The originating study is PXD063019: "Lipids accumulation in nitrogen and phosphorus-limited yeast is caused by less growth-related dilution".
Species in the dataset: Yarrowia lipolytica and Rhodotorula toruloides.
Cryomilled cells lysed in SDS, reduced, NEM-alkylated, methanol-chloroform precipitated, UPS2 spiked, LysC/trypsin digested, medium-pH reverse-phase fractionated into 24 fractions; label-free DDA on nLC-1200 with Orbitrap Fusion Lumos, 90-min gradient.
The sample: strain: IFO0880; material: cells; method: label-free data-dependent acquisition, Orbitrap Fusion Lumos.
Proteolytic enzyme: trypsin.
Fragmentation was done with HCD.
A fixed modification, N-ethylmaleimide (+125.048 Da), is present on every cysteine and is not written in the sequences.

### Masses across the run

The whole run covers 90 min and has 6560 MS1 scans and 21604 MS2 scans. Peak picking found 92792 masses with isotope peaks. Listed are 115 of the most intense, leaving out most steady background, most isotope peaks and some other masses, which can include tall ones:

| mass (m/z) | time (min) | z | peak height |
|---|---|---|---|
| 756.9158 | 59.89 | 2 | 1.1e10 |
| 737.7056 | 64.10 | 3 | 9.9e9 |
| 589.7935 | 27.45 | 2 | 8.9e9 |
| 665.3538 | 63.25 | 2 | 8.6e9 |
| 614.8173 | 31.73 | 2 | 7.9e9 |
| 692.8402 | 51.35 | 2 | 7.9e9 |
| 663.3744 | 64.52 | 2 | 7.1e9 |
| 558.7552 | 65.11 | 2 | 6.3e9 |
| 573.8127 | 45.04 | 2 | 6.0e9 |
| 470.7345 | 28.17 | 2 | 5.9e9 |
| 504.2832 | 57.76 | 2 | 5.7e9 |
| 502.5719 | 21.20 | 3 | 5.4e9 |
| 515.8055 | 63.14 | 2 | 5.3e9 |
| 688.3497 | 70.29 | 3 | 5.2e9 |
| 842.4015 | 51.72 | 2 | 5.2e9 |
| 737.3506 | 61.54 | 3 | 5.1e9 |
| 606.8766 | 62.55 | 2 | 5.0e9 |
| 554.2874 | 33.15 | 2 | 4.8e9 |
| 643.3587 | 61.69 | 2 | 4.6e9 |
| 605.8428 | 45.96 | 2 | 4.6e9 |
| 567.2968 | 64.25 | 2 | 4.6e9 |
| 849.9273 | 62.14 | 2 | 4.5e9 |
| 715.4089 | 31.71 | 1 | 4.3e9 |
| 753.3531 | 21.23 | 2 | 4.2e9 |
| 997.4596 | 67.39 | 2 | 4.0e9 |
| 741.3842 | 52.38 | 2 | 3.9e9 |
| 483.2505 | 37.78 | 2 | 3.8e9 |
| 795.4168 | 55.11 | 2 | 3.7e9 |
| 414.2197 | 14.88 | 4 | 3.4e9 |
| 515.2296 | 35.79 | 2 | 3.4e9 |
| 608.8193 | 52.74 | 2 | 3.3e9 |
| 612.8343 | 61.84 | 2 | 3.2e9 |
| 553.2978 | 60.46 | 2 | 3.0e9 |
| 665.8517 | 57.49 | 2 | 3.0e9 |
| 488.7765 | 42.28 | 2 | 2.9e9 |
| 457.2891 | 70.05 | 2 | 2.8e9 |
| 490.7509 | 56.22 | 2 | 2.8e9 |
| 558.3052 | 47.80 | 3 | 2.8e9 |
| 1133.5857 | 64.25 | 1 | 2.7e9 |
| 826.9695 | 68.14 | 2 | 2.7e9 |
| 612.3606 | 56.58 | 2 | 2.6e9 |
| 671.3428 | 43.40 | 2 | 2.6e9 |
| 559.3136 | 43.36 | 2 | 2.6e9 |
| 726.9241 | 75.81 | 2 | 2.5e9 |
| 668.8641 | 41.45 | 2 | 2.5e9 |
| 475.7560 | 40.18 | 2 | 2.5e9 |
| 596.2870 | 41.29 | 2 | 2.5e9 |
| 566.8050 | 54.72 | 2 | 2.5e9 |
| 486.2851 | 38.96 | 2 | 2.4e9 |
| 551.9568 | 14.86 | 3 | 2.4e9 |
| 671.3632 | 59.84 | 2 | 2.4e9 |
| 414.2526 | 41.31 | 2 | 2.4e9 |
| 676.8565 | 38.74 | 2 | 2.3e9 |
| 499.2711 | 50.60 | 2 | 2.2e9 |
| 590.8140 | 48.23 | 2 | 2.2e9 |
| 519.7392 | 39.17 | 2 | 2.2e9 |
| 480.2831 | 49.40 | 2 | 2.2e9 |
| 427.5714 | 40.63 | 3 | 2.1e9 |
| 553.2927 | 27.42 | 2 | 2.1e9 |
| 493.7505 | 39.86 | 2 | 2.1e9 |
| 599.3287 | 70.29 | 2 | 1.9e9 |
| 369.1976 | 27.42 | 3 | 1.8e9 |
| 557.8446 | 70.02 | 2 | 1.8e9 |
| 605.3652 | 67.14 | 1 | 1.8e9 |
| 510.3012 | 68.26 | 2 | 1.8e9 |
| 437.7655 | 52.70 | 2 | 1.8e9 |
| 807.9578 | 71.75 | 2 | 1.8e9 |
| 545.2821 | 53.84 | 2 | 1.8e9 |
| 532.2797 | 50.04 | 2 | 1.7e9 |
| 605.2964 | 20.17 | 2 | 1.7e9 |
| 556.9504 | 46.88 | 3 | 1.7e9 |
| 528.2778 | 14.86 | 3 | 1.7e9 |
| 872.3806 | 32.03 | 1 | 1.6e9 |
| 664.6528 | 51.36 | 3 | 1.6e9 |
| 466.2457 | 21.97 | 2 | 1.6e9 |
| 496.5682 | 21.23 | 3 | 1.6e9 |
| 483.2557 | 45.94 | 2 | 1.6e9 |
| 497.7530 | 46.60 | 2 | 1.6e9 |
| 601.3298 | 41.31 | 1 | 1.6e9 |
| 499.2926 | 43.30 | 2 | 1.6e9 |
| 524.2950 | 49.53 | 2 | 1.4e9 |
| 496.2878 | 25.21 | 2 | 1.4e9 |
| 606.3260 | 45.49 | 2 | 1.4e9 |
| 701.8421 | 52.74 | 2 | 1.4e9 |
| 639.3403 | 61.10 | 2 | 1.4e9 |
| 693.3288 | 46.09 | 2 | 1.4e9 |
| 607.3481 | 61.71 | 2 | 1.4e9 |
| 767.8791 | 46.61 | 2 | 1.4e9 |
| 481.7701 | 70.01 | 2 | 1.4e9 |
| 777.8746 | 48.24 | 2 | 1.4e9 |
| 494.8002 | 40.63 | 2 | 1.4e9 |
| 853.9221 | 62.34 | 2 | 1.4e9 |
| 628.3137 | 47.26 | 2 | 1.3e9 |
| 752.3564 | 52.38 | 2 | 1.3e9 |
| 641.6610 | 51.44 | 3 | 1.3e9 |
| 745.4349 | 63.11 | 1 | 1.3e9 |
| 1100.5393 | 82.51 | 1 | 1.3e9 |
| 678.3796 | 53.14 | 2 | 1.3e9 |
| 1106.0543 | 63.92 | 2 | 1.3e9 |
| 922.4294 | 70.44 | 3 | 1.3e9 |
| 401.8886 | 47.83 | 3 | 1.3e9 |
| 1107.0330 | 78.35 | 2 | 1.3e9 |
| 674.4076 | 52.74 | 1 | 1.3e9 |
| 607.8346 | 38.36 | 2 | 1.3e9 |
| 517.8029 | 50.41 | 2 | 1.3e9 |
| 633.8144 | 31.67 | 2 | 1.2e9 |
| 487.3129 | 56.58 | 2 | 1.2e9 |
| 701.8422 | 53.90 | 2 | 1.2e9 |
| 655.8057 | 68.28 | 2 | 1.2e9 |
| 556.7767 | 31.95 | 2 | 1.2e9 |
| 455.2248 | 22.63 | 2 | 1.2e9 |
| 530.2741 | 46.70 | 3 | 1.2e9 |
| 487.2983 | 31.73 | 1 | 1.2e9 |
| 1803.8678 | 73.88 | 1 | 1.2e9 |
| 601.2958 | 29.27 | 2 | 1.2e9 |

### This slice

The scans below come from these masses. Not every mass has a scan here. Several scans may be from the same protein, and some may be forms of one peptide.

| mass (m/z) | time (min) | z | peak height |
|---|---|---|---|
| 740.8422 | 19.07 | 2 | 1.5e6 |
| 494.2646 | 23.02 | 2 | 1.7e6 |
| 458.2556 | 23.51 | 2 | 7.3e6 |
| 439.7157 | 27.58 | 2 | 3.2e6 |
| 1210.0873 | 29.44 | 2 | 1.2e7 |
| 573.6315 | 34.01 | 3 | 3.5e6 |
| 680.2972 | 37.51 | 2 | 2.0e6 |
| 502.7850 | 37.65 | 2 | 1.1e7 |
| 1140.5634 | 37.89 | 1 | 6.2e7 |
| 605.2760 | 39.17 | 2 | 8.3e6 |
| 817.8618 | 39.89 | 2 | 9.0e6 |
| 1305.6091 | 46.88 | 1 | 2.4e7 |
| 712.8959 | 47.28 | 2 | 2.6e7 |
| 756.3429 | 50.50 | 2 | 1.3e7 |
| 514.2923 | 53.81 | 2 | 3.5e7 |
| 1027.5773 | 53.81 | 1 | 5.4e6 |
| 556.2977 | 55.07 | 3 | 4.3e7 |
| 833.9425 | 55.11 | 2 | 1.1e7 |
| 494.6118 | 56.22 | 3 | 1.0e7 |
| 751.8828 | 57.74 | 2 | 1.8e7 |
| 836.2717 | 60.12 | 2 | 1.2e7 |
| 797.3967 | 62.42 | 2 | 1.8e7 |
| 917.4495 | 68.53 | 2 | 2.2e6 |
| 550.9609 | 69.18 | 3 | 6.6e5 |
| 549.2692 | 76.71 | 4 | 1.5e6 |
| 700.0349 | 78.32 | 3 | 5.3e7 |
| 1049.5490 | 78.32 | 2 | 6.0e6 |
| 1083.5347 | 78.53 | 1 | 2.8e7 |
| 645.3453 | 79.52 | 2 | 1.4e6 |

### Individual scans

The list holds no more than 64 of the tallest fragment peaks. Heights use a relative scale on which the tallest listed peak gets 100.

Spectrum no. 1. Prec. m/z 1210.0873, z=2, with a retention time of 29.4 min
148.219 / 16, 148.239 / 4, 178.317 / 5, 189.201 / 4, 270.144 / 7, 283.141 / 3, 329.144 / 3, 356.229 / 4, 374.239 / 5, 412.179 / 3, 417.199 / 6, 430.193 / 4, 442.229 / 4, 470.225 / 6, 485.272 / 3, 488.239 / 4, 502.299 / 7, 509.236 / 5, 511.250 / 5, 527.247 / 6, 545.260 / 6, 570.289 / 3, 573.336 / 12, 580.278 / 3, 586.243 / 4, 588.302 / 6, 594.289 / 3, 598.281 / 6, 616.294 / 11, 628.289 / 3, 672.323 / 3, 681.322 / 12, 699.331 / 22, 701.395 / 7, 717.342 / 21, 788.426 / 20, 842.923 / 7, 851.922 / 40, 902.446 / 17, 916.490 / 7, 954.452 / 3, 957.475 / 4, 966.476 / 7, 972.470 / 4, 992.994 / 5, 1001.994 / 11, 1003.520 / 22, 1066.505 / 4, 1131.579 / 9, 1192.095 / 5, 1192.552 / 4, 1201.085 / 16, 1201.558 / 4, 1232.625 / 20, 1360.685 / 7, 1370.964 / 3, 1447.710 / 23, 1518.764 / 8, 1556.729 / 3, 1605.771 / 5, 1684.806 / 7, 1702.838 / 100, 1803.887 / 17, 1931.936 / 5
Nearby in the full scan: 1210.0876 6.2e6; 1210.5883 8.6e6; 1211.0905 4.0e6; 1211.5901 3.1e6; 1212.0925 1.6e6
Sequence: SSIEAGATPSASQTQSQSQAQQVK
Posterior probability: 99%
Other contenders: none found
Protein: BY PROTMAP: gi|647394951|emb|CDR36187.1| RHTO0S01e16160g1_1 [Rhodosporidium toruloides] (FGENESH: predicted gene_1.739, A0A0K3C7R9)
What each peak is: y3+ at 374.239 | y4+ at 502.299 | y5+ at 573.336 | y6+ at 701.395 | y7+ at 788.426 | y8+ at 916.490 | y9+ at 1003.520 | y10+ at 1131.579 | y11+ at 1232.625 | y12+ at 1360.685 | y13+ at 1447.710 | y14+ at 1518.764 | y15+ at 1605.771 | y16+ at 1702.838 | y16++ at 851.922 | y17+ at 1803.887 | y17++ at 902.446 | y19+ at 1931.936 | y19++ at 966.476 | y20++ at 1001.994 | b4+ at 417.199 | b5+ at 488.239 | b6+ at 545.260 | b7+ at 616.294 | b8+ at 717.342 | b11+ at 972.470 | y3-H2O+ at 356.229 | y4-NH3+ at 485.272 | y16-H2O++ at 842.923 | y19-H2O++ at 957.475 | y20-H2O++ at 992.994 | b3-H2O+ at 270.144 | b5-H2O+ at 470.225 | b6-H2O+ at 527.247 | b7-H2O+ at 598.281 | b8-H2O+ at 699.331 | b11-H2O+ at 954.452 | a7+ at 588.302 | precursor-H2O++ at 1201.085 | internal EAGA at 329.144

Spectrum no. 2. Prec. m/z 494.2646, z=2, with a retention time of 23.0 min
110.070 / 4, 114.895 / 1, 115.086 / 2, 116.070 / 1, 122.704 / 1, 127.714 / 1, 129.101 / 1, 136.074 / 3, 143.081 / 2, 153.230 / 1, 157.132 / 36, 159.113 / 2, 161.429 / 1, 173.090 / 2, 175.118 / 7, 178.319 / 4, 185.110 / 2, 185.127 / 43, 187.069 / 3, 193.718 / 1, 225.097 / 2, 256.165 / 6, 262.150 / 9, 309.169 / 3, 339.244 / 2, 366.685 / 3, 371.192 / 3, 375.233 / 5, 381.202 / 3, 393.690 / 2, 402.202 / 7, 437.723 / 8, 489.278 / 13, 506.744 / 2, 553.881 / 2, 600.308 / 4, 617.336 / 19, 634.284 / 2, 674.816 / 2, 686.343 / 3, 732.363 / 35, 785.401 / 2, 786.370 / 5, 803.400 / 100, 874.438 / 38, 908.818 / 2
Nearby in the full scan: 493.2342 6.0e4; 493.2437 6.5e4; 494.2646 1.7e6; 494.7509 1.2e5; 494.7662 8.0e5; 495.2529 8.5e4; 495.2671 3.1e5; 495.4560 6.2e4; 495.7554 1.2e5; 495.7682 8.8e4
Sequence: LAADQNLSR
Posterior probability: 99%
Other contenders: none found
Protein: BY PROTMAP: gi|472588149|gb|EMS25621.1| NAD dependent oxidoreductase [Rhodosporidium toruloides NP11] gi|647395935|emb|CDR37846.1| RHTO0S03e00276g1_1 [Rhodosporidium toruloides] (FGENESH: predicted gene_8.43, A0A0K3CI78)
What each peak is: y1+ at 175.118 | y2+ at 262.150 | y3+ at 375.233 | y4+ at 489.278 | y5+ at 617.336 | y5++ at 309.169 | y6+ at 732.363 | y6++ at 366.685 | y7+ at 803.400 | y7++ at 402.202 | y8+ at 874.438 | y8++ at 437.723 | b2+ at 185.127 | b3+ at 256.165 | b4+ at 371.192 | y5-NH3+ at 600.308 | y7-H2O+ at 785.401 | y7-NH3+ at 786.370 | y7-NH3++ at 393.690 | a2+ at 157.132 | internal AA-CO at 115.086 | internal AA at 143.081 | internal AD at 187.069

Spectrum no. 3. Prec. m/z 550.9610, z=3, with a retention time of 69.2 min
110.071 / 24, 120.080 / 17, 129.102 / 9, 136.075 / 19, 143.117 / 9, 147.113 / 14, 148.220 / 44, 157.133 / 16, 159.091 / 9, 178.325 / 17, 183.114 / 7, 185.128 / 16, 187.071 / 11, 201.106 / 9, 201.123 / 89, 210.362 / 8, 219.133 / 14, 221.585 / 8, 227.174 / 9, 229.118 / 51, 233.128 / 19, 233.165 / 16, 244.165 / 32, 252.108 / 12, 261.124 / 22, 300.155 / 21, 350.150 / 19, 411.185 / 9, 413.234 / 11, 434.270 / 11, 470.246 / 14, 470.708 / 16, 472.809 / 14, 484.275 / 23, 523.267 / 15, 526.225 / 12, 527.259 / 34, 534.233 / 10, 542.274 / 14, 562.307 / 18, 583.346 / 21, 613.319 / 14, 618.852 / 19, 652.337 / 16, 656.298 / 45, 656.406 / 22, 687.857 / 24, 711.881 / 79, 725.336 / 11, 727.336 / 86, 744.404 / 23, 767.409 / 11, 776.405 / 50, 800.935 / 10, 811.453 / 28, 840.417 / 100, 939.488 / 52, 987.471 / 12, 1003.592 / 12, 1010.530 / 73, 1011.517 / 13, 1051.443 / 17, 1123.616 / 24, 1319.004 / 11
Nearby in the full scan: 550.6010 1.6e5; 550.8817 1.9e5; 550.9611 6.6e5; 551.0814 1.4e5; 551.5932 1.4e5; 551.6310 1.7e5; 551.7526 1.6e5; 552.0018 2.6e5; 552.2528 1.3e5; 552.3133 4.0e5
Sequence: VEGELLAVLAEGGHEK
Posterior probability: 99%
Other contenders: none found
Protein: Uncharacterized protein (AAT19DRAFT_16795, A0A2T0A4D2)
What each peak is: y1+ at 147.113 | y5+ at 527.259 | y6+ at 656.298 | y7+ at 727.336 | y8+ at 840.417 | y9+ at 939.488 | y9++ at 470.246 | y10+ at 1010.530 | y11+ at 1123.616 | y11++ at 562.307 | y12++ at 618.852 | y14++ at 711.881 | y15++ at 776.405 | b2+ at 229.118 | b8+ at 811.453 | y1-H2O+ at 129.102 | y15-H2O++ at 767.409 | a2+ at 201.123 | internal LA-CO at 157.133 | internal LA at 185.128 | internal EG at 187.071 | internal LL at 227.174 | internal GGH at 252.108 | internal GEL at 300.155 | immonium H at 110.071

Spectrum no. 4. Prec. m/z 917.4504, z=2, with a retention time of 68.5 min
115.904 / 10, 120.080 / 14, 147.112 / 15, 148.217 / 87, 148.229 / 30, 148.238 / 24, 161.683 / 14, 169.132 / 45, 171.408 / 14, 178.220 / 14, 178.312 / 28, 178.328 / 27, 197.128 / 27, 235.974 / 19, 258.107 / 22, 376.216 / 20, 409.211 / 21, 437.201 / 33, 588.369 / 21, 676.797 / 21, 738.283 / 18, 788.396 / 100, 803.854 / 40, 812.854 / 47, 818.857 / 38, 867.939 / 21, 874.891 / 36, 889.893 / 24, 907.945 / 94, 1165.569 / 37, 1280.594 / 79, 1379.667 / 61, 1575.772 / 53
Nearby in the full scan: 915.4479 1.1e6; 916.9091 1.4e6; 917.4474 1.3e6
Sequence: QEPVVDEDGFELVQTK selected as M+1
Posterior probability: 90%
Other contenders: none found
Protein: BY PROTMAP: gi|342320602|gb|EGU12541.1| Proteophosphoglycan 5 [Rhodotorula glutinis ATCC 204091] (FGENESH: predicted gene_1.31, A0A0K3C6S8)
What each peak is: y1+ at 147.112 | y3+ at 376.216 | y5+ at 588.369 | y10+ at 1165.569 | y11+ at 1280.594 | y12+ at 1379.667 | y14+ at 1575.772 | y14++ at 788.396 | b2+ at 258.107 | b4-NH3+ at 437.201 | precursor-H2O++ at 907.945 | internal PV-CO at 169.132 | internal PV at 197.128 | immonium F at 120.080

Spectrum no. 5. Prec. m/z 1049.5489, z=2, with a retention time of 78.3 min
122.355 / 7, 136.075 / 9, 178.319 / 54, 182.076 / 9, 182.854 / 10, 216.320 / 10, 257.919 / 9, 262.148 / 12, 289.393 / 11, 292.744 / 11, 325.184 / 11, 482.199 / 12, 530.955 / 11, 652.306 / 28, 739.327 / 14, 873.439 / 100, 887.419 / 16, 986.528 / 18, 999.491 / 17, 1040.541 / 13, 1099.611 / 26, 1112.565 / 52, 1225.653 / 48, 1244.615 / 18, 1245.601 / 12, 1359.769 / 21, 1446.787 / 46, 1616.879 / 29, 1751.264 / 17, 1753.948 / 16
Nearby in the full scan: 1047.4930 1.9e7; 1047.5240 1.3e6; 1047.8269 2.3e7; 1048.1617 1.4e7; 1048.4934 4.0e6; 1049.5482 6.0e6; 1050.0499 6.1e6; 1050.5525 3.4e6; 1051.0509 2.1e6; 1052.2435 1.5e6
Sequence: AGDTHGISFLLIPNTEGVTR
Posterior probability: 90%
Other contenders: none found
Protein: Putative acyl-CoA dehydrogenase (FGENESH: predicted gene_3.214, A0A0K3CB97)
What each peak is: y8+ at 873.439 | y9+ at 986.528 | y10+ at 1099.611 | y12+ at 1359.769 | y13+ at 1446.787 | y15+ at 1616.879 | y16+ at 1753.948 | b5+ at 482.199 | b7+ at 652.306 | b8+ at 739.327 | b10+ at 999.491 | b11+ at 1112.565 | b12+ at 1225.653 | precursor-H2O++ at 1040.541 | internal IPN at 325.184

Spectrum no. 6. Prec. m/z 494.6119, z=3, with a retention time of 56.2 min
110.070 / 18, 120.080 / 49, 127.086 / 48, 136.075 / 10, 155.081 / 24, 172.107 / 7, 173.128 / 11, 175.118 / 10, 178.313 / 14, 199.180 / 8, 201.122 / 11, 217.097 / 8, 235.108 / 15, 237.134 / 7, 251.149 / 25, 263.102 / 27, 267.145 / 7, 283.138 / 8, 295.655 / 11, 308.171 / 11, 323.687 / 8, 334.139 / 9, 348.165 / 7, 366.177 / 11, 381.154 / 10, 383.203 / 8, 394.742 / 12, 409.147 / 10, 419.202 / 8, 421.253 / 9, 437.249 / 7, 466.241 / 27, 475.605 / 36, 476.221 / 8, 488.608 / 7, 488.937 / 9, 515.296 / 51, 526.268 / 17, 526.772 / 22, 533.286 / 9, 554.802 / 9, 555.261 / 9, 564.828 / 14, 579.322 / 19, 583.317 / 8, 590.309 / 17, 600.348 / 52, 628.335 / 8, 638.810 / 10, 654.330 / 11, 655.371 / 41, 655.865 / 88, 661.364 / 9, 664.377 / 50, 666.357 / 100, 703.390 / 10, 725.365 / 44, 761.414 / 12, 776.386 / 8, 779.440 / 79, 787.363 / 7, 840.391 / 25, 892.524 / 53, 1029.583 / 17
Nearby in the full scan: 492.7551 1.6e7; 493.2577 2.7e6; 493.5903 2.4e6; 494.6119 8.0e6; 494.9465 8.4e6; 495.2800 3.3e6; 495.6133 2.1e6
Sequence: GPQAVHLLSIQYR
Posterior probability: 99%
Other contenders: none found
Protein: BY PROTMAP: gi|472585646|gb|EMS23197.1| tRNA-splicing endonuclease [Rhodosporidium toruloides NP11] gi|647400666|emb|CDR46333.1| RHTO0S12e03224g1_1 [Rhodosporidium toruloides] (FGENESH: predicted gene_14.131, A0A0K3CQG7)
What each peak is: y1+ at 175.118 | y3+ at 466.241 | y4+ at 579.322 | y5+ at 666.357 | y6+ at 779.440 | y7+ at 892.524 | y8+ at 1029.583 | y8++ at 515.296 | y9++ at 564.828 | y10++ at 600.348 | y11++ at 664.377 | y12+++ at 475.605 | b2+ at 155.081 | b3+ at 283.138 | b6+ at 590.309 | b6++ at 295.655 | b7+ at 703.390 | y11-H2O++ at 655.371 | y11-NH3++ at 655.865 | a2+ at 127.086 | precursor-H2O+++ at 488.608 | precursor-NH3+++ at 488.937 | internal LS-CO at 173.128 | internal LS at 201.122 | internal VH at 237.134 | internal HL at 251.149 | internal AVH at 308.171 | internal AVHL at 421.253 | internal PQAVH at 533.286 | immonium H at 110.070 | immonium Y at 136.075

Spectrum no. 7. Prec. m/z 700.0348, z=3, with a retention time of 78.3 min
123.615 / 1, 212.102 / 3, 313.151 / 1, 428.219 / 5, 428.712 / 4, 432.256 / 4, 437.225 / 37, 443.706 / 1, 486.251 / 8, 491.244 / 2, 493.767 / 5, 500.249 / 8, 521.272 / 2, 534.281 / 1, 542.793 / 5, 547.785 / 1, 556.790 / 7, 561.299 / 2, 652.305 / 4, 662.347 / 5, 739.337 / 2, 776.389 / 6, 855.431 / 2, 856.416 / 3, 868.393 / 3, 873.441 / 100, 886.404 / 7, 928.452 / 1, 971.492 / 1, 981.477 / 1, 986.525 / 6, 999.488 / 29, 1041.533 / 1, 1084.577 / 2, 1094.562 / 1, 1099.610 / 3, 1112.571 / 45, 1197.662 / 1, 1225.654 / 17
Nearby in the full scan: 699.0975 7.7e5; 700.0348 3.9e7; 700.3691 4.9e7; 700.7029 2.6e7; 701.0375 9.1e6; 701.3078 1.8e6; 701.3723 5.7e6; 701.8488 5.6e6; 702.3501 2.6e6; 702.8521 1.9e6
The same neutral mass as scan 5, at another charge and at about the same time. Recurring here: that scan's b7+, b8+, b10+, b11+, b12+, y8+, y9+ and y10+.
Sequence: AGDTHGISFLLIPNTEGVTR
Posterior probability: 99%
Other contenders: none found
Protein: Putative acyl-CoA dehydrogenase (FGENESH: predicted gene_3.214, A0A0K3CB97)
What each peak is: y4+ at 432.256 | y5+ at 561.299 | y6+ at 662.347 | y7+ at 776.389 | y8+ at 873.441 | y8++ at 437.225 | y9+ at 986.525 | y9++ at 493.767 | y10+ at 1099.610 | b7+ at 652.305 | b8+ at 739.337 | b9+ at 886.404 | b9++ at 443.706 | b10+ at 999.488 | b10++ at 500.249 | b11+ at 1112.571 | b11++ at 556.790 | b12+ at 1225.654 | y8-H2O+ at 855.431 | y8-NH3+ at 856.416 | y8-H2O++ at 428.219 | y8-NH3++ at 428.712 | b9-H2O+ at 868.393 | b10-H2O+ at 981.477 | b10-H2O++ at 491.244 | b11-H2O+ at 1094.562 | b11-H2O++ at 547.785 | a10+ at 971.492 | a11+ at 1084.577 | a12+ at 1197.662 | internal PN at 212.102 | internal PNT at 313.151

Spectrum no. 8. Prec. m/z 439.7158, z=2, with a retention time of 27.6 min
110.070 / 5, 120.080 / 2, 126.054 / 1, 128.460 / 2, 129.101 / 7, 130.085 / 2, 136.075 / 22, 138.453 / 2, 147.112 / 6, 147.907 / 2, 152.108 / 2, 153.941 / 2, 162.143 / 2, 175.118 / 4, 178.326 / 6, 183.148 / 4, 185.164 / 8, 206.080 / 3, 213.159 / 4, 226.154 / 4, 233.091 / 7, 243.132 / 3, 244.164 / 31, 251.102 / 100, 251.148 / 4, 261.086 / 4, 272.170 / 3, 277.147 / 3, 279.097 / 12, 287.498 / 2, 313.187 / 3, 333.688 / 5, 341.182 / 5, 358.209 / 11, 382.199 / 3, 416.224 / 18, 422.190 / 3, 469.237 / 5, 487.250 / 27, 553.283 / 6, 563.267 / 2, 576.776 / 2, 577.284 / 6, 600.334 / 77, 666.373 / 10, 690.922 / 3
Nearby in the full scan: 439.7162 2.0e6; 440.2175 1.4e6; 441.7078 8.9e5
Sequence: DYLENPK
Posterior probability: 99%
Other contenders: none found
Protein: Cytochrome c-like domain-containing protein (AAT19DRAFT_8802, A0A061AQ74)
What each peak is: y1+ at 147.112 | y2+ at 244.164 | y3+ at 358.209 | y4+ at 487.250 | y5+ at 600.334 | y6++ at 382.199 | b2+ at 279.097 | y1-H2O+ at 129.101 | y1-NH3+ at 130.085 | y2-H2O+ at 226.154 | y3-NH3+ at 341.182 | y4-H2O+ at 469.237 | b2-H2O+ at 261.086 | a2+ at 251.102 | internal LE at 243.132 | immonium Y at 136.075

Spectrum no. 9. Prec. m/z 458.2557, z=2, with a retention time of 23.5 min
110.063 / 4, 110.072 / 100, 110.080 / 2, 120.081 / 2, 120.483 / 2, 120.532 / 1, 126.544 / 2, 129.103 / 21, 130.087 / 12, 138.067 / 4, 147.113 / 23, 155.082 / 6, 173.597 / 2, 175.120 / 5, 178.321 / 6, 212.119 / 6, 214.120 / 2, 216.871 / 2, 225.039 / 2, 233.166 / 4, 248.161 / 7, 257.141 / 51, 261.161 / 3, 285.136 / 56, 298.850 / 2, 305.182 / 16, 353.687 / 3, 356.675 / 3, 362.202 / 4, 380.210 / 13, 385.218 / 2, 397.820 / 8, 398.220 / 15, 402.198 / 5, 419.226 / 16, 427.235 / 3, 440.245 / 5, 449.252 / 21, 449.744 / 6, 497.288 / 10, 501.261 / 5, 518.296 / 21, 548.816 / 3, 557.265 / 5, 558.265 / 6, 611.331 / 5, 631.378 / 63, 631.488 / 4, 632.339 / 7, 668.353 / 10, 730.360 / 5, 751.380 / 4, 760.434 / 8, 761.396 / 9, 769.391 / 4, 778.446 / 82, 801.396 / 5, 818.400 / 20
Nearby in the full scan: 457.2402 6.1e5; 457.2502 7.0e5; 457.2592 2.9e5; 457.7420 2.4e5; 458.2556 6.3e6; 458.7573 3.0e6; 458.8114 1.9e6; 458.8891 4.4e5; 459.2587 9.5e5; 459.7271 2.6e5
Sequence: HFIVNGTK
Posterior probability: 99%
Other contenders: none found
Protein: Putative acyl-CoA dehydrogenase (FGENESH: predicted gene_3.214, A0A0K3CB97)
What each peak is: y1+ at 147.113 | y2+ at 248.161 | y3+ at 305.182 | y4+ at 419.226 | y5+ at 518.296 | y6+ at 631.378 | y7+ at 778.446 | b2+ at 285.136 | b3+ at 398.220 | b4+ at 497.288 | b5+ at 611.331 | b6+ at 668.353 | y1-H2O+ at 129.103 | y1-NH3+ at 130.087 | y4-NH3+ at 402.198 | y7-H2O+ at 760.434 | b3-H2O+ at 380.210 | a2+ at 257.141 | precursor-H2O++ at 449.252 | precursor-NH3++ at 449.744 | internal VN at 214.120 | internal FI-CO at 233.166 | internal FI at 261.161 | immonium H at 110.072 | immonium F at 120.081

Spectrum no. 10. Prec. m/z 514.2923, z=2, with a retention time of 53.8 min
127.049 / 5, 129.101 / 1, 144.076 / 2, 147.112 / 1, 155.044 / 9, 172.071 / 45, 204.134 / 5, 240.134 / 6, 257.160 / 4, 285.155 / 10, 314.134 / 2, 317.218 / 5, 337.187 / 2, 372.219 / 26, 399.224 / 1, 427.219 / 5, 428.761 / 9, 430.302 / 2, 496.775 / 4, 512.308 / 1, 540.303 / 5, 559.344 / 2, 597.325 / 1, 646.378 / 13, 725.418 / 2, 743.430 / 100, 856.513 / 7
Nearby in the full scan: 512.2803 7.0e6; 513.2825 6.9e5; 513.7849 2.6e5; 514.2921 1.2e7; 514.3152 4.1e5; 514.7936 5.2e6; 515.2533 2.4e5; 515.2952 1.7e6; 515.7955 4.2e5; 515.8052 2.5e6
Sequence: GNLPSEILGK
Posterior probability: 99%
Other contenders: none found
Protein: Uncharacterized protein (AAT19DRAFT_15970, A0A2T0A5C8)
What each peak is: y1+ at 147.112 | y2+ at 204.134 | y3+ at 317.218 | y4+ at 430.302 | y5+ at 559.344 | y6+ at 646.378 | y7+ at 743.430 | y7++ at 372.219 | y8+ at 856.513 | y8++ at 428.761 | b2+ at 172.071 | b3+ at 285.155 | y1-H2O+ at 129.101 | y7-H2O+ at 725.418 | b2-NH3+ at 155.044 | a2+ at 144.076 | a3+ at 257.160 | internal PSE at 314.134 | internal LPSE at 427.219 | internal PSEIL at 540.303 | internal PSEILG at 597.325

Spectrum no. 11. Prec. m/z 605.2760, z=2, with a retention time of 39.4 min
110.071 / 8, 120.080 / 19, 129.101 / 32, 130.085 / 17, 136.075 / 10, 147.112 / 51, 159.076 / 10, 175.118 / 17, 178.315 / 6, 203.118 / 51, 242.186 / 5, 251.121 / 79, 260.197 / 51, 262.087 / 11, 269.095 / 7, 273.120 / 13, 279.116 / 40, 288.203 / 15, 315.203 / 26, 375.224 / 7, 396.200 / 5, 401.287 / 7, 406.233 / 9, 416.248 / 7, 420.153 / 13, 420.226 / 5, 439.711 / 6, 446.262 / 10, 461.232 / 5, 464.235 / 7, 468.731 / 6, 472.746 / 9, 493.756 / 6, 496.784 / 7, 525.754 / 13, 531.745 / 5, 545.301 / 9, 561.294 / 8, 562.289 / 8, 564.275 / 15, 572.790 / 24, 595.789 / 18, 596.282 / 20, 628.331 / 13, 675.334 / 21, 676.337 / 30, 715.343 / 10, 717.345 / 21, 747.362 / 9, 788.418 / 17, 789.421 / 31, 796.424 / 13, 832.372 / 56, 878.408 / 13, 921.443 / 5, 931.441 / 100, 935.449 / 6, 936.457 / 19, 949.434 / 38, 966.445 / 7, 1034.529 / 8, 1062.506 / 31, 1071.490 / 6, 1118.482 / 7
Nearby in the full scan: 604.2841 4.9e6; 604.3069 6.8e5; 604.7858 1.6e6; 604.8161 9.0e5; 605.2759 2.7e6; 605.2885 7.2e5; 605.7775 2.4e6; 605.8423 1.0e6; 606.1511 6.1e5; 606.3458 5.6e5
Sequence: FMVDGDETPAK
Posterior probability: 99%
Other contenders: none found
Protein: Structural maintenance of chromosomes protein 5 (FGENESH: predicted gene_5.146, A0A0K3CDW1)
What each peak is: y1+ at 147.112 | y3+ at 315.203 | y4+ at 416.248 | y5+ at 545.301 | y7+ at 717.345 | y8+ at 832.372 | y9+ at 931.441 | y10++ at 531.745 | b2+ at 279.116 | y1-H2O+ at 129.101 | y1-NH3+ at 130.085 | a2+ at 251.121 | precursor-H2O++ at 596.282 | immonium F at 120.080

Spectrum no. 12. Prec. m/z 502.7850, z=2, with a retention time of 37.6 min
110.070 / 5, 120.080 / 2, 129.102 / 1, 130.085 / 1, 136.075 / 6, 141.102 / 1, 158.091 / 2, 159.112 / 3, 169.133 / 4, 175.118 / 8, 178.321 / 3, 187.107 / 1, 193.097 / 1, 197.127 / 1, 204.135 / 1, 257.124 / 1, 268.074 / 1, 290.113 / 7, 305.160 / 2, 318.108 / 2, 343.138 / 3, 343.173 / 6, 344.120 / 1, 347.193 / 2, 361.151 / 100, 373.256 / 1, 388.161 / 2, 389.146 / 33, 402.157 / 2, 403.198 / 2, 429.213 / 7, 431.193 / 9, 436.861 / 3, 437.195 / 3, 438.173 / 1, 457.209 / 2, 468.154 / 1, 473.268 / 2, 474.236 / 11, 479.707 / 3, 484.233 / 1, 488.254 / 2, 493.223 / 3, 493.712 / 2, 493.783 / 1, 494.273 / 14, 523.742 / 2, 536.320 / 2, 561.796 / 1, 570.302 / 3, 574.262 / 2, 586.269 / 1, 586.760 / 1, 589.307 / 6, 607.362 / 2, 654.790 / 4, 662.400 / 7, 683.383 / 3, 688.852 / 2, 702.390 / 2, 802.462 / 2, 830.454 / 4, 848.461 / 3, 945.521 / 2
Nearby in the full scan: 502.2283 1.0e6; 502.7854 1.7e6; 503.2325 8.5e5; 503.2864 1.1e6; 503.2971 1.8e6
Sequence: RADVQLFR
Posterior probability: 50%
Other contenders: none found
Protein: BY PROTMAP: gi|472585646|gb|EMS23197.1| tRNA-splicing endonuclease [Rhodosporidium toruloides NP11] gi|647400666|emb|CDR46333.1| RHTO0S12e03224g1_1 [Rhodosporidium toruloides] (FGENESH: predicted gene_14.131, A0A0K3CQG7), if the peptide is right
What each peak is: y1+ at 175.118 | y5+ at 662.400 | y7+ at 848.461 | b3+ at 343.173 | b5+ at 570.302 | b6+ at 683.383 | b7+ at 830.454 | y1-NH3+ at 158.091 | y2-NH3+ at 305.160 | a7+ at 802.462 | precursor-H2O++ at 493.783 | precursor-NH3++ at 494.273 | immonium F at 120.080

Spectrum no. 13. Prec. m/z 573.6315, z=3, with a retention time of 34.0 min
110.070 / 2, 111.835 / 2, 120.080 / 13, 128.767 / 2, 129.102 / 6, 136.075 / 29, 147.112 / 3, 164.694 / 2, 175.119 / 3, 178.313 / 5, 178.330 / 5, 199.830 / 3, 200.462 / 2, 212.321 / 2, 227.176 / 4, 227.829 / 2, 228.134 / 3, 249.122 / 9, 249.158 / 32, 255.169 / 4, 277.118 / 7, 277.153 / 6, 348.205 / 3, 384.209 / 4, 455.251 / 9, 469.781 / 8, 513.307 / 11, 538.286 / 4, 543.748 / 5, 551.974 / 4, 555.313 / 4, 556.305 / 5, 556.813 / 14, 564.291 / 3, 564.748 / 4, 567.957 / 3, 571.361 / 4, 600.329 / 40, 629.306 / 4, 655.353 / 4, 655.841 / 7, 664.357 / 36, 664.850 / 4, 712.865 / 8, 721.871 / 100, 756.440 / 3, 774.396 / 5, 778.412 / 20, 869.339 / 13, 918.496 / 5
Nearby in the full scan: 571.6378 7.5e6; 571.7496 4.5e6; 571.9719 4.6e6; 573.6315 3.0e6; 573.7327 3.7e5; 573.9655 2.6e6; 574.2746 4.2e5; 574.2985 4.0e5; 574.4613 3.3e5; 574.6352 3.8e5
Sequence: YLDQSSSPALTQRPR
Posterior probability: 99%
Other contenders: none found
Protein: BY PROTMAP: gi|472583098|gb|EMS20752.1| trans-aconitate 3-methyltransferase [Rhodosporidium toruloides NP11] gi|647397319|emb|CDR40294.1| RHTO0S05e00870g1_1 [Rhodosporidium toruloides] (FGENESH: predicted gene_6.504, A0A0K3CKI3)
What each peak is: y1+ at 175.119 | y8++ at 469.781 | y10++ at 556.813 | y11++ at 600.329 | y12++ at 664.357 | y13++ at 721.871 | y14++ at 778.412 | b2+ at 277.153 | y12-H2O++ at 655.353 | y12-NH3++ at 655.841 | y13-H2O++ at 712.865 | a2+ at 249.158 | precursor-NH3+++ at 567.957 | immonium Y at 136.075

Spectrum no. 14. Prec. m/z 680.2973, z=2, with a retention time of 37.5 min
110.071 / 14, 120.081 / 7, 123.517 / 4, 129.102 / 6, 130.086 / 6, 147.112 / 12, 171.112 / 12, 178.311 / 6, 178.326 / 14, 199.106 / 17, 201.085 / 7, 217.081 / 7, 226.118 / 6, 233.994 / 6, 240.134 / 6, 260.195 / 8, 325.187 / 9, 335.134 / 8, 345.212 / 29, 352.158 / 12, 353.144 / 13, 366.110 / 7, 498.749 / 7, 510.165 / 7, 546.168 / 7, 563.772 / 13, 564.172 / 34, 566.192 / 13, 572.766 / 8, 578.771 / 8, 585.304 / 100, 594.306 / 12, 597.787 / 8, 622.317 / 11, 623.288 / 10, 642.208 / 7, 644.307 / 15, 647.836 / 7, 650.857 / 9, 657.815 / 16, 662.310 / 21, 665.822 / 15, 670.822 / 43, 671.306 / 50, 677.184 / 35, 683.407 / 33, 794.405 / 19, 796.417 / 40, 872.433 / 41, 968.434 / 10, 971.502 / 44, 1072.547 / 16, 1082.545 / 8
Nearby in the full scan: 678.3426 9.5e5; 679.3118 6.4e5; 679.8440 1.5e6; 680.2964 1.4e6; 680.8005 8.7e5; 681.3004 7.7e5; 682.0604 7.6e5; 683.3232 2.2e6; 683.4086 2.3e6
Sequence: unassigned

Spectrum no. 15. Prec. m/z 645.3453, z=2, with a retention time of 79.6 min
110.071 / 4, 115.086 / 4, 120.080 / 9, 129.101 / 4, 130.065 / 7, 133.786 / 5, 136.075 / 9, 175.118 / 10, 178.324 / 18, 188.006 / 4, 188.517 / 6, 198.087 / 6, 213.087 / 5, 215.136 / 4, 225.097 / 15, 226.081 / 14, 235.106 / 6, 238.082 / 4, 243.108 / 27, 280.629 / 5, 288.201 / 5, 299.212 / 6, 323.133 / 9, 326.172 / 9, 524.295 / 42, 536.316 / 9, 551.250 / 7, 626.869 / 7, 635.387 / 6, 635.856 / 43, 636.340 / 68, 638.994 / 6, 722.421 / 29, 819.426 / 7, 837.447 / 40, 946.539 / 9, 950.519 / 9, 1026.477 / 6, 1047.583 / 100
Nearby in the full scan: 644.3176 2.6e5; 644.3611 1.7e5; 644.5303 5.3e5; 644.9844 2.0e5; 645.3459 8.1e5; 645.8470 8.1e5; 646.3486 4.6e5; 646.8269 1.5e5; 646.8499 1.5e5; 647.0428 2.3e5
Sequence: QNPLDSVFTLR
Posterior probability: 99%
Other contenders: none found
Protein: BY PROTMAP: gi|342320602|gb|EGU12541.1| Proteophosphoglycan 5 [Rhodotorula glutinis ATCC 204091] (FGENESH: predicted gene_1.31, A0A0K3C6S8)
What each peak is: y1+ at 175.118 | y2+ at 288.201 | y4+ at 536.316 | y5+ at 635.387 | y6+ at 722.421 | y7+ at 837.447 | y8+ at 950.519 | y9+ at 1047.583 | y9++ at 524.295 | b2+ at 243.108 | y7-H2O+ at 819.426 | b2-H2O+ at 225.097 | b2-NH3+ at 226.081 | b3-NH3+ at 323.133 | b5-NH3+ at 551.250 | precursor-H2O++ at 636.340 | internal PLD at 326.172 | immonium F at 120.080

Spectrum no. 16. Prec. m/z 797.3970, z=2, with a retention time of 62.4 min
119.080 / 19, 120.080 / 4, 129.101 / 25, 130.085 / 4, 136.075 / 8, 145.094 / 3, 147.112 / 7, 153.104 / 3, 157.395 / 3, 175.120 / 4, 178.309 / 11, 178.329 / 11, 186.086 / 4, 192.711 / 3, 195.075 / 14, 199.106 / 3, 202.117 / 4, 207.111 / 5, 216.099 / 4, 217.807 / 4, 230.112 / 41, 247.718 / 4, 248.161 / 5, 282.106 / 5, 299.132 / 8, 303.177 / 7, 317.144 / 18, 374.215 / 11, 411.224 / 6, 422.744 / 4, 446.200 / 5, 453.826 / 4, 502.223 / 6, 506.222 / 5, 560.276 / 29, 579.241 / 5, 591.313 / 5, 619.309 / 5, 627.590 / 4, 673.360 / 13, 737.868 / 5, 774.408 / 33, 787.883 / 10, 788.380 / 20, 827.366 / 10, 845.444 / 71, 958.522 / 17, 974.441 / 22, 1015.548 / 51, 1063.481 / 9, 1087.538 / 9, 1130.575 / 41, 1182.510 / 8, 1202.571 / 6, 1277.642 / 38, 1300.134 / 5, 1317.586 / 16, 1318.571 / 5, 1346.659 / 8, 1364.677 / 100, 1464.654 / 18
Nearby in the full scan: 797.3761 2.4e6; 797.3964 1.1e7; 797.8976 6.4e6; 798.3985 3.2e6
Sequence: TQSFDGLATLGEAGAR
Posterior probability: 99%
Other contenders: none found
Protein: FGENESH: predicted gene_7.530 protein (FGENESH: predicted gene_7.530, A0A0K3CF11)
What each peak is: y1+ at 175.120 | y3+ at 303.177 | y4+ at 374.215 | y6+ at 560.276 | y7+ at 673.360 | y8+ at 774.408 | y9+ at 845.444 | y10+ at 958.522 | y11+ at 1015.548 | y12+ at 1130.575 | y13+ at 1277.642 | y14+ at 1364.677 | b2+ at 230.112 | b3+ at 317.144 | b5+ at 579.241 | y14-H2O+ at 1346.659 | y15-H2O++ at 737.868 | b3-H2O+ at 299.132 | b4-H2O+ at 446.200 | b12-H2O+ at 1202.571 | a2+ at 202.117 | immonium F at 120.080

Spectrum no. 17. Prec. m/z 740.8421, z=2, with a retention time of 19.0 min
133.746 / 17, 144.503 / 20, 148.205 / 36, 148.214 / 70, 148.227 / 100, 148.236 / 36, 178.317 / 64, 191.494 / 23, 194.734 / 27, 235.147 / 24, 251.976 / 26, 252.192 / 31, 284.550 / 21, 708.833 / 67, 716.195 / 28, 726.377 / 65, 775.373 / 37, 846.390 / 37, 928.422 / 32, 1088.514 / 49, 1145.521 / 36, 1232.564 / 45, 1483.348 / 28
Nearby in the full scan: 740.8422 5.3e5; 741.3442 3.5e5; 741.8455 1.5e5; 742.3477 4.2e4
Sequence: FTSGGGGAANGQDSVR
Posterior probability: 90%
Other contenders: none found
Protein: BY PROTMAP: gi|342320602|gb|EGU12541.1| Proteophosphoglycan 5 [Rhodotorula glutinis ATCC 204091] (FGENESH: predicted gene_1.31, A0A0K3C6S8)
What each peak is: y7+ at 775.373 | y12+ at 1088.514 | y13+ at 1145.521 | y14+ at 1232.564

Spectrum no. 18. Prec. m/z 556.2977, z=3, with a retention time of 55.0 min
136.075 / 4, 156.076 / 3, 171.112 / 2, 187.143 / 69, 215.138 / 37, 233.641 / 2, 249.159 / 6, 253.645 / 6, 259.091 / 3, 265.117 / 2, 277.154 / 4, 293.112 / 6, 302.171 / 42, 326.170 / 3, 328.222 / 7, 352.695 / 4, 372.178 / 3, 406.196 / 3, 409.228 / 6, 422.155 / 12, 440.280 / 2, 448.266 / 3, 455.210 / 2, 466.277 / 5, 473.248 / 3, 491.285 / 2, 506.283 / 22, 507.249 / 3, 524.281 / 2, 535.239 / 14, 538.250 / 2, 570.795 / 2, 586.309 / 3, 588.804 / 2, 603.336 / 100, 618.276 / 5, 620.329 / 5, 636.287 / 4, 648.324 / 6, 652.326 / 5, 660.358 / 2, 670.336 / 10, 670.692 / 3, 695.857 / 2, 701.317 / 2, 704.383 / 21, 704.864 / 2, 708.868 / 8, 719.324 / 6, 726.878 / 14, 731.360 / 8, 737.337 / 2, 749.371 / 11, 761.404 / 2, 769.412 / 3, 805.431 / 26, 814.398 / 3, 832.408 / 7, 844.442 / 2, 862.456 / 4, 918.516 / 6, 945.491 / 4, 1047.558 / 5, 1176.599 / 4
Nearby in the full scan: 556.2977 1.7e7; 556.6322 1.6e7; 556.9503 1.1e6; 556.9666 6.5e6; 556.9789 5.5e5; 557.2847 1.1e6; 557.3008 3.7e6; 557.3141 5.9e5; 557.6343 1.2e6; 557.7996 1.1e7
Sequence: TLIYEEITTPPPRH
Posterior probability: 99%
Other contenders: none found
Protein: Mitogen-activated protein kinase (FGENESH: predicted gene_2.145, A0A0K3C9B7)
What each peak is: y1+ at 156.076 | y3+ at 409.228 | y4+ at 506.283 | y4++ at 253.645 | y5+ at 603.336 | y5++ at 302.171 | y6+ at 704.383 | y6++ at 352.695 | y7+ at 805.431 | y8+ at 918.516 | y9+ at 1047.558 | y9++ at 524.281 | y10+ at 1176.599 | y10++ at 588.804 | y11++ at 670.336 | y12++ at 726.878 | b2+ at 215.138 | b3+ at 328.222 | b4+ at 491.285 | b5+ at 620.329 | b6+ at 749.371 | b7+ at 862.456 | y5-NH3+ at 586.309 | b6-H2O+ at 731.360 | b7-H2O+ at 844.442 | b8-H2O+ at 945.491 | a2+ at 187.143 | internal IY-CO at 249.159 | internal EE at 259.091 | internal YE-CO at 265.117 | internal IY at 277.154 | internal YE at 293.112 | internal EEI at 372.178 | internal IYE at 406.196 | internal YEE at 422.155 | internal PPPR at 448.266 | internal IYEE at 535.239 | immonium Y at 136.075

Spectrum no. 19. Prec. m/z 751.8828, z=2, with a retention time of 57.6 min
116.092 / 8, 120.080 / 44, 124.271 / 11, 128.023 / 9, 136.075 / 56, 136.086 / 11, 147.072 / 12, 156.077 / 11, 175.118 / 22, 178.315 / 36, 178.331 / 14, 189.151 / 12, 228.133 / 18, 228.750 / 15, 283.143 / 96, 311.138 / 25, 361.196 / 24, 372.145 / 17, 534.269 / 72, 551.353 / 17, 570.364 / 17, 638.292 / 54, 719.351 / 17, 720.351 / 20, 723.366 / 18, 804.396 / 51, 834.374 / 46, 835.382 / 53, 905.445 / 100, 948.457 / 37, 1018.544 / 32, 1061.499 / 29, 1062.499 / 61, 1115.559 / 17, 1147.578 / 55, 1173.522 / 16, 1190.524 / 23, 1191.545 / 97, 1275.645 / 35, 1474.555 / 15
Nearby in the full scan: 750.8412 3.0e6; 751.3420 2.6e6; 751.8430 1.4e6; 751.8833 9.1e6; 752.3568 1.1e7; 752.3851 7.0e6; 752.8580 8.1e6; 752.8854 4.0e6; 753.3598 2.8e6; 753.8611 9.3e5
Sequence: INGAEITGNVPFDR
Posterior probability: 99%
Other contenders: none found
Protein: Structural maintenance of chromosomes protein 5 (FGENESH: predicted gene_5.146, A0A0K3CDW1)
What each peak is: y1+ at 175.118 | y4+ at 534.269 | y7+ at 804.396 | y8+ at 905.445 | y9+ at 1018.544 | y10+ at 1147.578 | y12+ at 1275.645 | b2+ at 228.133 | immonium F at 120.080

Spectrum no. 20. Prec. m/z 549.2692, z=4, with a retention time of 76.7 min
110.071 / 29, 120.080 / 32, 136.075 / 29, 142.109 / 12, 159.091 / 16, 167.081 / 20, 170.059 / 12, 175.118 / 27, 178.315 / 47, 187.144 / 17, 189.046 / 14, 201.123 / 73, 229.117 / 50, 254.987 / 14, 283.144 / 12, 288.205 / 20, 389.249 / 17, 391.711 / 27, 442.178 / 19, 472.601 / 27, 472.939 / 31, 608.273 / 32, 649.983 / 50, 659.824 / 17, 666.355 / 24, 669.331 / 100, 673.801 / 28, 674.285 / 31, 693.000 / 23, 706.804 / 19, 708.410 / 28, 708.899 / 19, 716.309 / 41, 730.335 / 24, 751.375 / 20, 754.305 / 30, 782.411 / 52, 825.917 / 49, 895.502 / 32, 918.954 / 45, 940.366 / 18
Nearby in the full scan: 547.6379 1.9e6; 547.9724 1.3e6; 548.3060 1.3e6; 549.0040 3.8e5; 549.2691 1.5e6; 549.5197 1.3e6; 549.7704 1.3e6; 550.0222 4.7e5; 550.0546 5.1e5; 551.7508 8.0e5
Sequence: VEEWDGFHDAILIDELHR
Posterior probability: 90%
Other contenders: none found
Protein: Putative acyl-CoA dehydrogenase (FGENESH: predicted gene_3.214, A0A0K3CB97)
What each peak is: y1+ at 175.118 | y5+ at 669.331 | y6+ at 782.411 | y6++ at 391.711 | y7+ at 895.502 | y11++ at 666.355 | y14++ at 825.917 | y15++ at 918.954 | b2+ at 229.117 | a2+ at 201.123 | immonium H at 110.071 | immonium F at 120.080 | immonium W at 159.091

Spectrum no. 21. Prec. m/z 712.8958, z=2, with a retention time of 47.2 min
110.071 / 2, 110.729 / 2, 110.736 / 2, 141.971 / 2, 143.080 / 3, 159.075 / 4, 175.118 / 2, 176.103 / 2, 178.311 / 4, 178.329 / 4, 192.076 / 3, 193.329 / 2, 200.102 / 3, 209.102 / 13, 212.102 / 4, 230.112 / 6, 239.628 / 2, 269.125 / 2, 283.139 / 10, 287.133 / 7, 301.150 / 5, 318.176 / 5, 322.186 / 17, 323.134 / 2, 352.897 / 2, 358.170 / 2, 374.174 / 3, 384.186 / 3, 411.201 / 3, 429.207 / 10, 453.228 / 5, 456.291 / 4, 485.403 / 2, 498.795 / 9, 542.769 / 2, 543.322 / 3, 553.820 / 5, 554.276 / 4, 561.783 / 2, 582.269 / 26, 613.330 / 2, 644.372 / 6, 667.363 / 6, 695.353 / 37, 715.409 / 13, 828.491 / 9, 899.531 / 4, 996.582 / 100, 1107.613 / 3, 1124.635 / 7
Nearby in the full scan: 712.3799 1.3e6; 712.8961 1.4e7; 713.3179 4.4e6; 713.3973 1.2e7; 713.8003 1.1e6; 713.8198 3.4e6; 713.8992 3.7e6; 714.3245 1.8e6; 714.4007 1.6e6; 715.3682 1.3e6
Sequence: AASAQPALATSPLAR
Posterior probability: 99%
Other contenders: none found
Protein: FGENESH: predicted gene_7.530 protein (FGENESH: predicted gene_7.530, A0A0K3CF11)
What each peak is: y1+ at 175.118 | y4+ at 456.291 | y5+ at 543.322 | y6+ at 644.372 | y7+ at 715.409 | y8+ at 828.491 | y9+ at 899.531 | y10+ at 996.582 | y10++ at 498.795 | y11+ at 1124.635 | b2+ at 143.080 | b3+ at 230.112 | b4+ at 301.150 | b5+ at 429.207 | y11-NH3+ at 1107.613 | y11-H2O++ at 553.820 | b3-H2O+ at 212.102 | b4-H2O+ at 283.139 | b5-H2O+ at 411.201 | internal AS at 159.075 | internal AQ at 200.102 | internal SAQ-H2O at 269.125 | internal SAQ at 287.133 | internal ASAQ at 358.170 | internal SAQP at 384.186

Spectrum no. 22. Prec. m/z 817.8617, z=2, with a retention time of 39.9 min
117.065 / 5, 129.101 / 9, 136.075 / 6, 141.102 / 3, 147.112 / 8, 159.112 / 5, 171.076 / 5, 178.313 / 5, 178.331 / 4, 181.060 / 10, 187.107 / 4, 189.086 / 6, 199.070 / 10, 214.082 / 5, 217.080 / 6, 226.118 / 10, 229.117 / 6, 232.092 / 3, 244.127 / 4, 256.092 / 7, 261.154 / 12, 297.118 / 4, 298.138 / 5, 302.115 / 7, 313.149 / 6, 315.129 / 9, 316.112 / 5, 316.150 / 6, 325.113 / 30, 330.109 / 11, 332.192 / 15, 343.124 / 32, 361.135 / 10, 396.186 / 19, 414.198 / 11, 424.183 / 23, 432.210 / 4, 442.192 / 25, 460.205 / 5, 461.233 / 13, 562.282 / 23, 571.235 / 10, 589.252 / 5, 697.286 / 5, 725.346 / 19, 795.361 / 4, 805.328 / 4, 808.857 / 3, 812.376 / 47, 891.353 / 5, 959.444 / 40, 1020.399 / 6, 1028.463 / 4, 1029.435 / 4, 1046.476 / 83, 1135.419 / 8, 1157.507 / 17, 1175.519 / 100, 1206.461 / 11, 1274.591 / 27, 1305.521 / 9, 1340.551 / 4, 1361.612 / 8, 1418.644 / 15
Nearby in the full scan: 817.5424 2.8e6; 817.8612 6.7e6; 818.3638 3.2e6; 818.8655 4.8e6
Sequence: Q[Deamidated]SGSVESFSYTEANK
Posterior probability: 99%
Other contenders: none found
Protein: Cytochrome c-like domain-containing protein (AAT19DRAFT_8802, A0A061AQ74)
What each peak is: y1+ at 147.112 | y2+ at 261.154 | y3+ at 332.192 | y4+ at 461.233 | y5+ at 562.282 | y6+ at 725.346 | y7+ at 812.376 | y8+ at 959.444 | y9+ at 1046.476 | y10+ at 1175.519 | y11+ at 1274.591 | y12+ at 1361.612 | y13+ at 1418.644 | b2+ at 217.080 | b4+ at 361.135 | b5+ at 460.205 | b6+ at 589.252 | y1-H2O+ at 129.101 | y2-NH3+ at 244.127 | y9-H2O+ at 1028.463 | y10-H2O+ at 1157.507 | b2-H2O+ at 199.070 | b3-H2O+ at 256.092 | b4-H2O+ at 343.124 | b5-H2O+ at 442.192 | b6-H2O+ at 571.235 | b8-H2O+ at 805.328 | a2+ at 189.086 | a5+ at 432.210 | precursor-H2O++ at 808.857 | internal SV-CO at 159.112 | internal SV at 187.107 | internal SGS-H2O at 214.082 | internal VE at 229.117 | internal SGS at 232.092 | internal EAN-H2O at 297.118 | internal SVE-H2O at 298.138 | internal EAN at 315.129 | internal SVE at 316.150 | immonium Y at 136.075

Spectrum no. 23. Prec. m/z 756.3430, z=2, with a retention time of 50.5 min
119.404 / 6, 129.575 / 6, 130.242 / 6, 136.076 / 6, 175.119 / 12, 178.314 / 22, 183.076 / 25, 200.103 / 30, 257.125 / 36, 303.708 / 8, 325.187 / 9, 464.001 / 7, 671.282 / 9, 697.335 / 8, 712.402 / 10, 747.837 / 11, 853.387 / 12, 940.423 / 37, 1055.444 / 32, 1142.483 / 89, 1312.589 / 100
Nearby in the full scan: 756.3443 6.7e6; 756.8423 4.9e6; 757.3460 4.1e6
Sequence: AQGLSDSTTCTFR
Posterior probability: 99%
Other contenders: none found
Protein: Chloride channel (AAT19DRAFT_16556, A0A2T0A3P2)
What each peak is: y1+ at 175.119 | y6+ at 853.387 | y7+ at 940.423 | y8+ at 1055.444 | y9+ at 1142.483 | y11+ at 1312.589 | b2+ at 200.103 | b3+ at 257.125 | b2-NH3+ at 183.076 | precursor-NH3++ at 747.837

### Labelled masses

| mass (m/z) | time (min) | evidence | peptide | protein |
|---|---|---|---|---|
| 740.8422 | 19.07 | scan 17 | FTSGGGGAANGQDSVR | BY PROTMAP: gi|342320602|gb|EGU12541.1| Proteophosphoglycan 5 [Rhodotorula glutinis ATCC 204091] (A0A0K3C6S8) |
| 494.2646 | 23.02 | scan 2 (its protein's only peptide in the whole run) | LAADQNLSR | BY PROTMAP: gi|472588149|gb|EMS25621.1| NAD dependent oxidoreductase [Rhodosporidium toruloides NP11] gi|647395935|emb|CDR37846.1| RHTO0S03e00276g1_1 [Rhodosporidium toruloides] (A0A0K3CI78) (rests on one peptide) |
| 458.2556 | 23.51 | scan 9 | HFIVNGTK | Putative acyl-CoA dehydrogenase (A0A0K3CB97) |
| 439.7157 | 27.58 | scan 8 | DYLENPK | Cytochrome c-like domain-containing protein (A0A061AQ74) |
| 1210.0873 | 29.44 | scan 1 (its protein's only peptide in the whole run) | SSIEAGATPSASQTQSQSQAQQVK | BY PROTMAP: gi|647394951|emb|CDR36187.1| RHTO0S01e16160g1_1 [Rhodosporidium toruloides] (A0A0K3C7R9) (rests on one peptide) |
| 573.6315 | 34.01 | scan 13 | YLDQSSSPALTQRPR | BY PROTMAP: gi|472583098|gb|EMS20752.1| trans-aconitate 3-methyltransferase [Rhodosporidium toruloides NP11] gi|647397319|emb|CDR40294.1| RHTO0S05e00870g1_1 [Rhodosporidium toruloides] (A0A0K3CKI3) |
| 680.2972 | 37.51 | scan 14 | not assigned | - |
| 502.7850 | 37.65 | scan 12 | RADVQLFR (uncertain) | BY PROTMAP: gi|472585646|gb|EMS23197.1| tRNA-splicing endonuclease [Rhodosporidium toruloides NP11] gi|647400666|emb|CDR46333.1| RHTO0S12e03224g1_1 [Rhodosporidium toruloides] (A0A0K3CQG7), if the peptide is right |
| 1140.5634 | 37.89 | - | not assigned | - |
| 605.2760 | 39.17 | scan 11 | FMVDGDETPAK | Structural maintenance of chromosomes protein 5 (A0A0K3CDW1) |
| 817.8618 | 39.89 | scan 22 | Q[Deamidated]SGSVESFSYTEANK | Cytochrome c-like domain-containing protein (A0A061AQ74) |
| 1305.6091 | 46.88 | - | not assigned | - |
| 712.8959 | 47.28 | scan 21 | AASAQPALATSPLAR | FGENESH: predicted gene_7.530 protein (A0A0K3CF11) |
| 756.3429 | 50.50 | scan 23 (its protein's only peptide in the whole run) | AQGLSDSTTCTFR | Chloride channel (A0A2T0A3P2) (rests on one peptide) |
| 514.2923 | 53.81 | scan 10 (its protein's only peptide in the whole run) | GNLPSEILGK | Uncharacterized protein (A0A2T0A5C8) (rests on one peptide) |
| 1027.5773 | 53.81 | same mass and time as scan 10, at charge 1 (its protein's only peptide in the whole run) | GNLPSEILGK | Uncharacterized protein (A0A2T0A5C8) (rests on one peptide) |
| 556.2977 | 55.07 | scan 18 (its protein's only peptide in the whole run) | TLIYEEITTPPPRH | Mitogen-activated protein kinase (A0A0K3C9B7) (rests on one peptide) |
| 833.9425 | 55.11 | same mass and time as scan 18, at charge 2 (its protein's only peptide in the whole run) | TLIYEEITTPPPRH | Mitogen-activated protein kinase (A0A0K3C9B7) (rests on one peptide) |
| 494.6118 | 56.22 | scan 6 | GPQAVHLLSIQYR | BY PROTMAP: gi|472585646|gb|EMS23197.1| tRNA-splicing endonuclease [Rhodosporidium toruloides NP11] gi|647400666|emb|CDR46333.1| RHTO0S12e03224g1_1 [Rhodosporidium toruloides] (A0A0K3CQG7) |
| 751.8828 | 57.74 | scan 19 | INGAEITGNVPFDR | Structural maintenance of chromosomes protein 5 (A0A0K3CDW1) |
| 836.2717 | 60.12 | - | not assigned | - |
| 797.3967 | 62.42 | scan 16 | TQSFDGLATLGEAGAR | FGENESH: predicted gene_7.530 protein (A0A0K3CF11) |
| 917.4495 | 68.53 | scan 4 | QEPVVDEDGFELVQTK selected as M+1 | BY PROTMAP: gi|342320602|gb|EGU12541.1| Proteophosphoglycan 5 [Rhodotorula glutinis ATCC 204091] (A0A0K3C6S8) |
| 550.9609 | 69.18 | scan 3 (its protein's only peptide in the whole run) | VEGELLAVLAEGGHEK | Uncharacterized protein (A0A2T0A4D2) (rests on one peptide) |
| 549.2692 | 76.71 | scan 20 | VEEWDGFHDAILIDELHR | Putative acyl-CoA dehydrogenase (A0A0K3CB97) |
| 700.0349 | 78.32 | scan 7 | AGDTHGISFLLIPNTEGVTR | Putative acyl-CoA dehydrogenase (A0A0K3CB97) |
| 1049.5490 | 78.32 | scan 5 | AGDTHGISFLLIPNTEGVTR | Putative acyl-CoA dehydrogenase (A0A0K3CB97) |
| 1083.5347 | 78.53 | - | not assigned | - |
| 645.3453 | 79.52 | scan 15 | QNPLDSVFTLR | BY PROTMAP: gi|342320602|gb|EGU12541.1| Proteophosphoglycan 5 [Rhodotorula glutinis ATCC 204091] (A0A0K3C6S8) |

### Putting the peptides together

- Scans 4, 15 and 17: 3 peptides of BY PROTMAP: gi|342320602|gb|EGU12541.1| Proteophosphoglycan 5 [Rhodotorula glutinis ATCC 204091] (FGENESH: predicted gene_1.31, A0A0K3C6S8). These scans cover residues 237-247, 1382-1397 and 1985-2000 of its 2006 residues.
- Scans 5, 7, 9 and 20: 3 peptides of Putative acyl-CoA dehydrogenase (FGENESH: predicted gene_3.214, A0A0K3CB97). These scans cover residues 96-113, 185-192 and 214-233 of its 434 residues.
- Scans 8 and 22: 2 peptides of Cytochrome c-like domain-containing protein (AAT19DRAFT_8802, A0A061AQ74). These scans cover residues 44-58 and 71-77 of its 108 residues.
- Scans 11 and 19: 2 peptides of Structural maintenance of chromosomes protein 5 (FGENESH: predicted gene_5.146, A0A0K3CDW1). These scans cover residues 209-219 and 616-629 of its 1185 residues.
- Scans 16 and 21: 2 peptides of FGENESH: predicted gene_7.530 protein (FGENESH: predicted gene_7.530, A0A0K3CF11). These scans cover residues 401-416 and 457-471 of its 830 residues.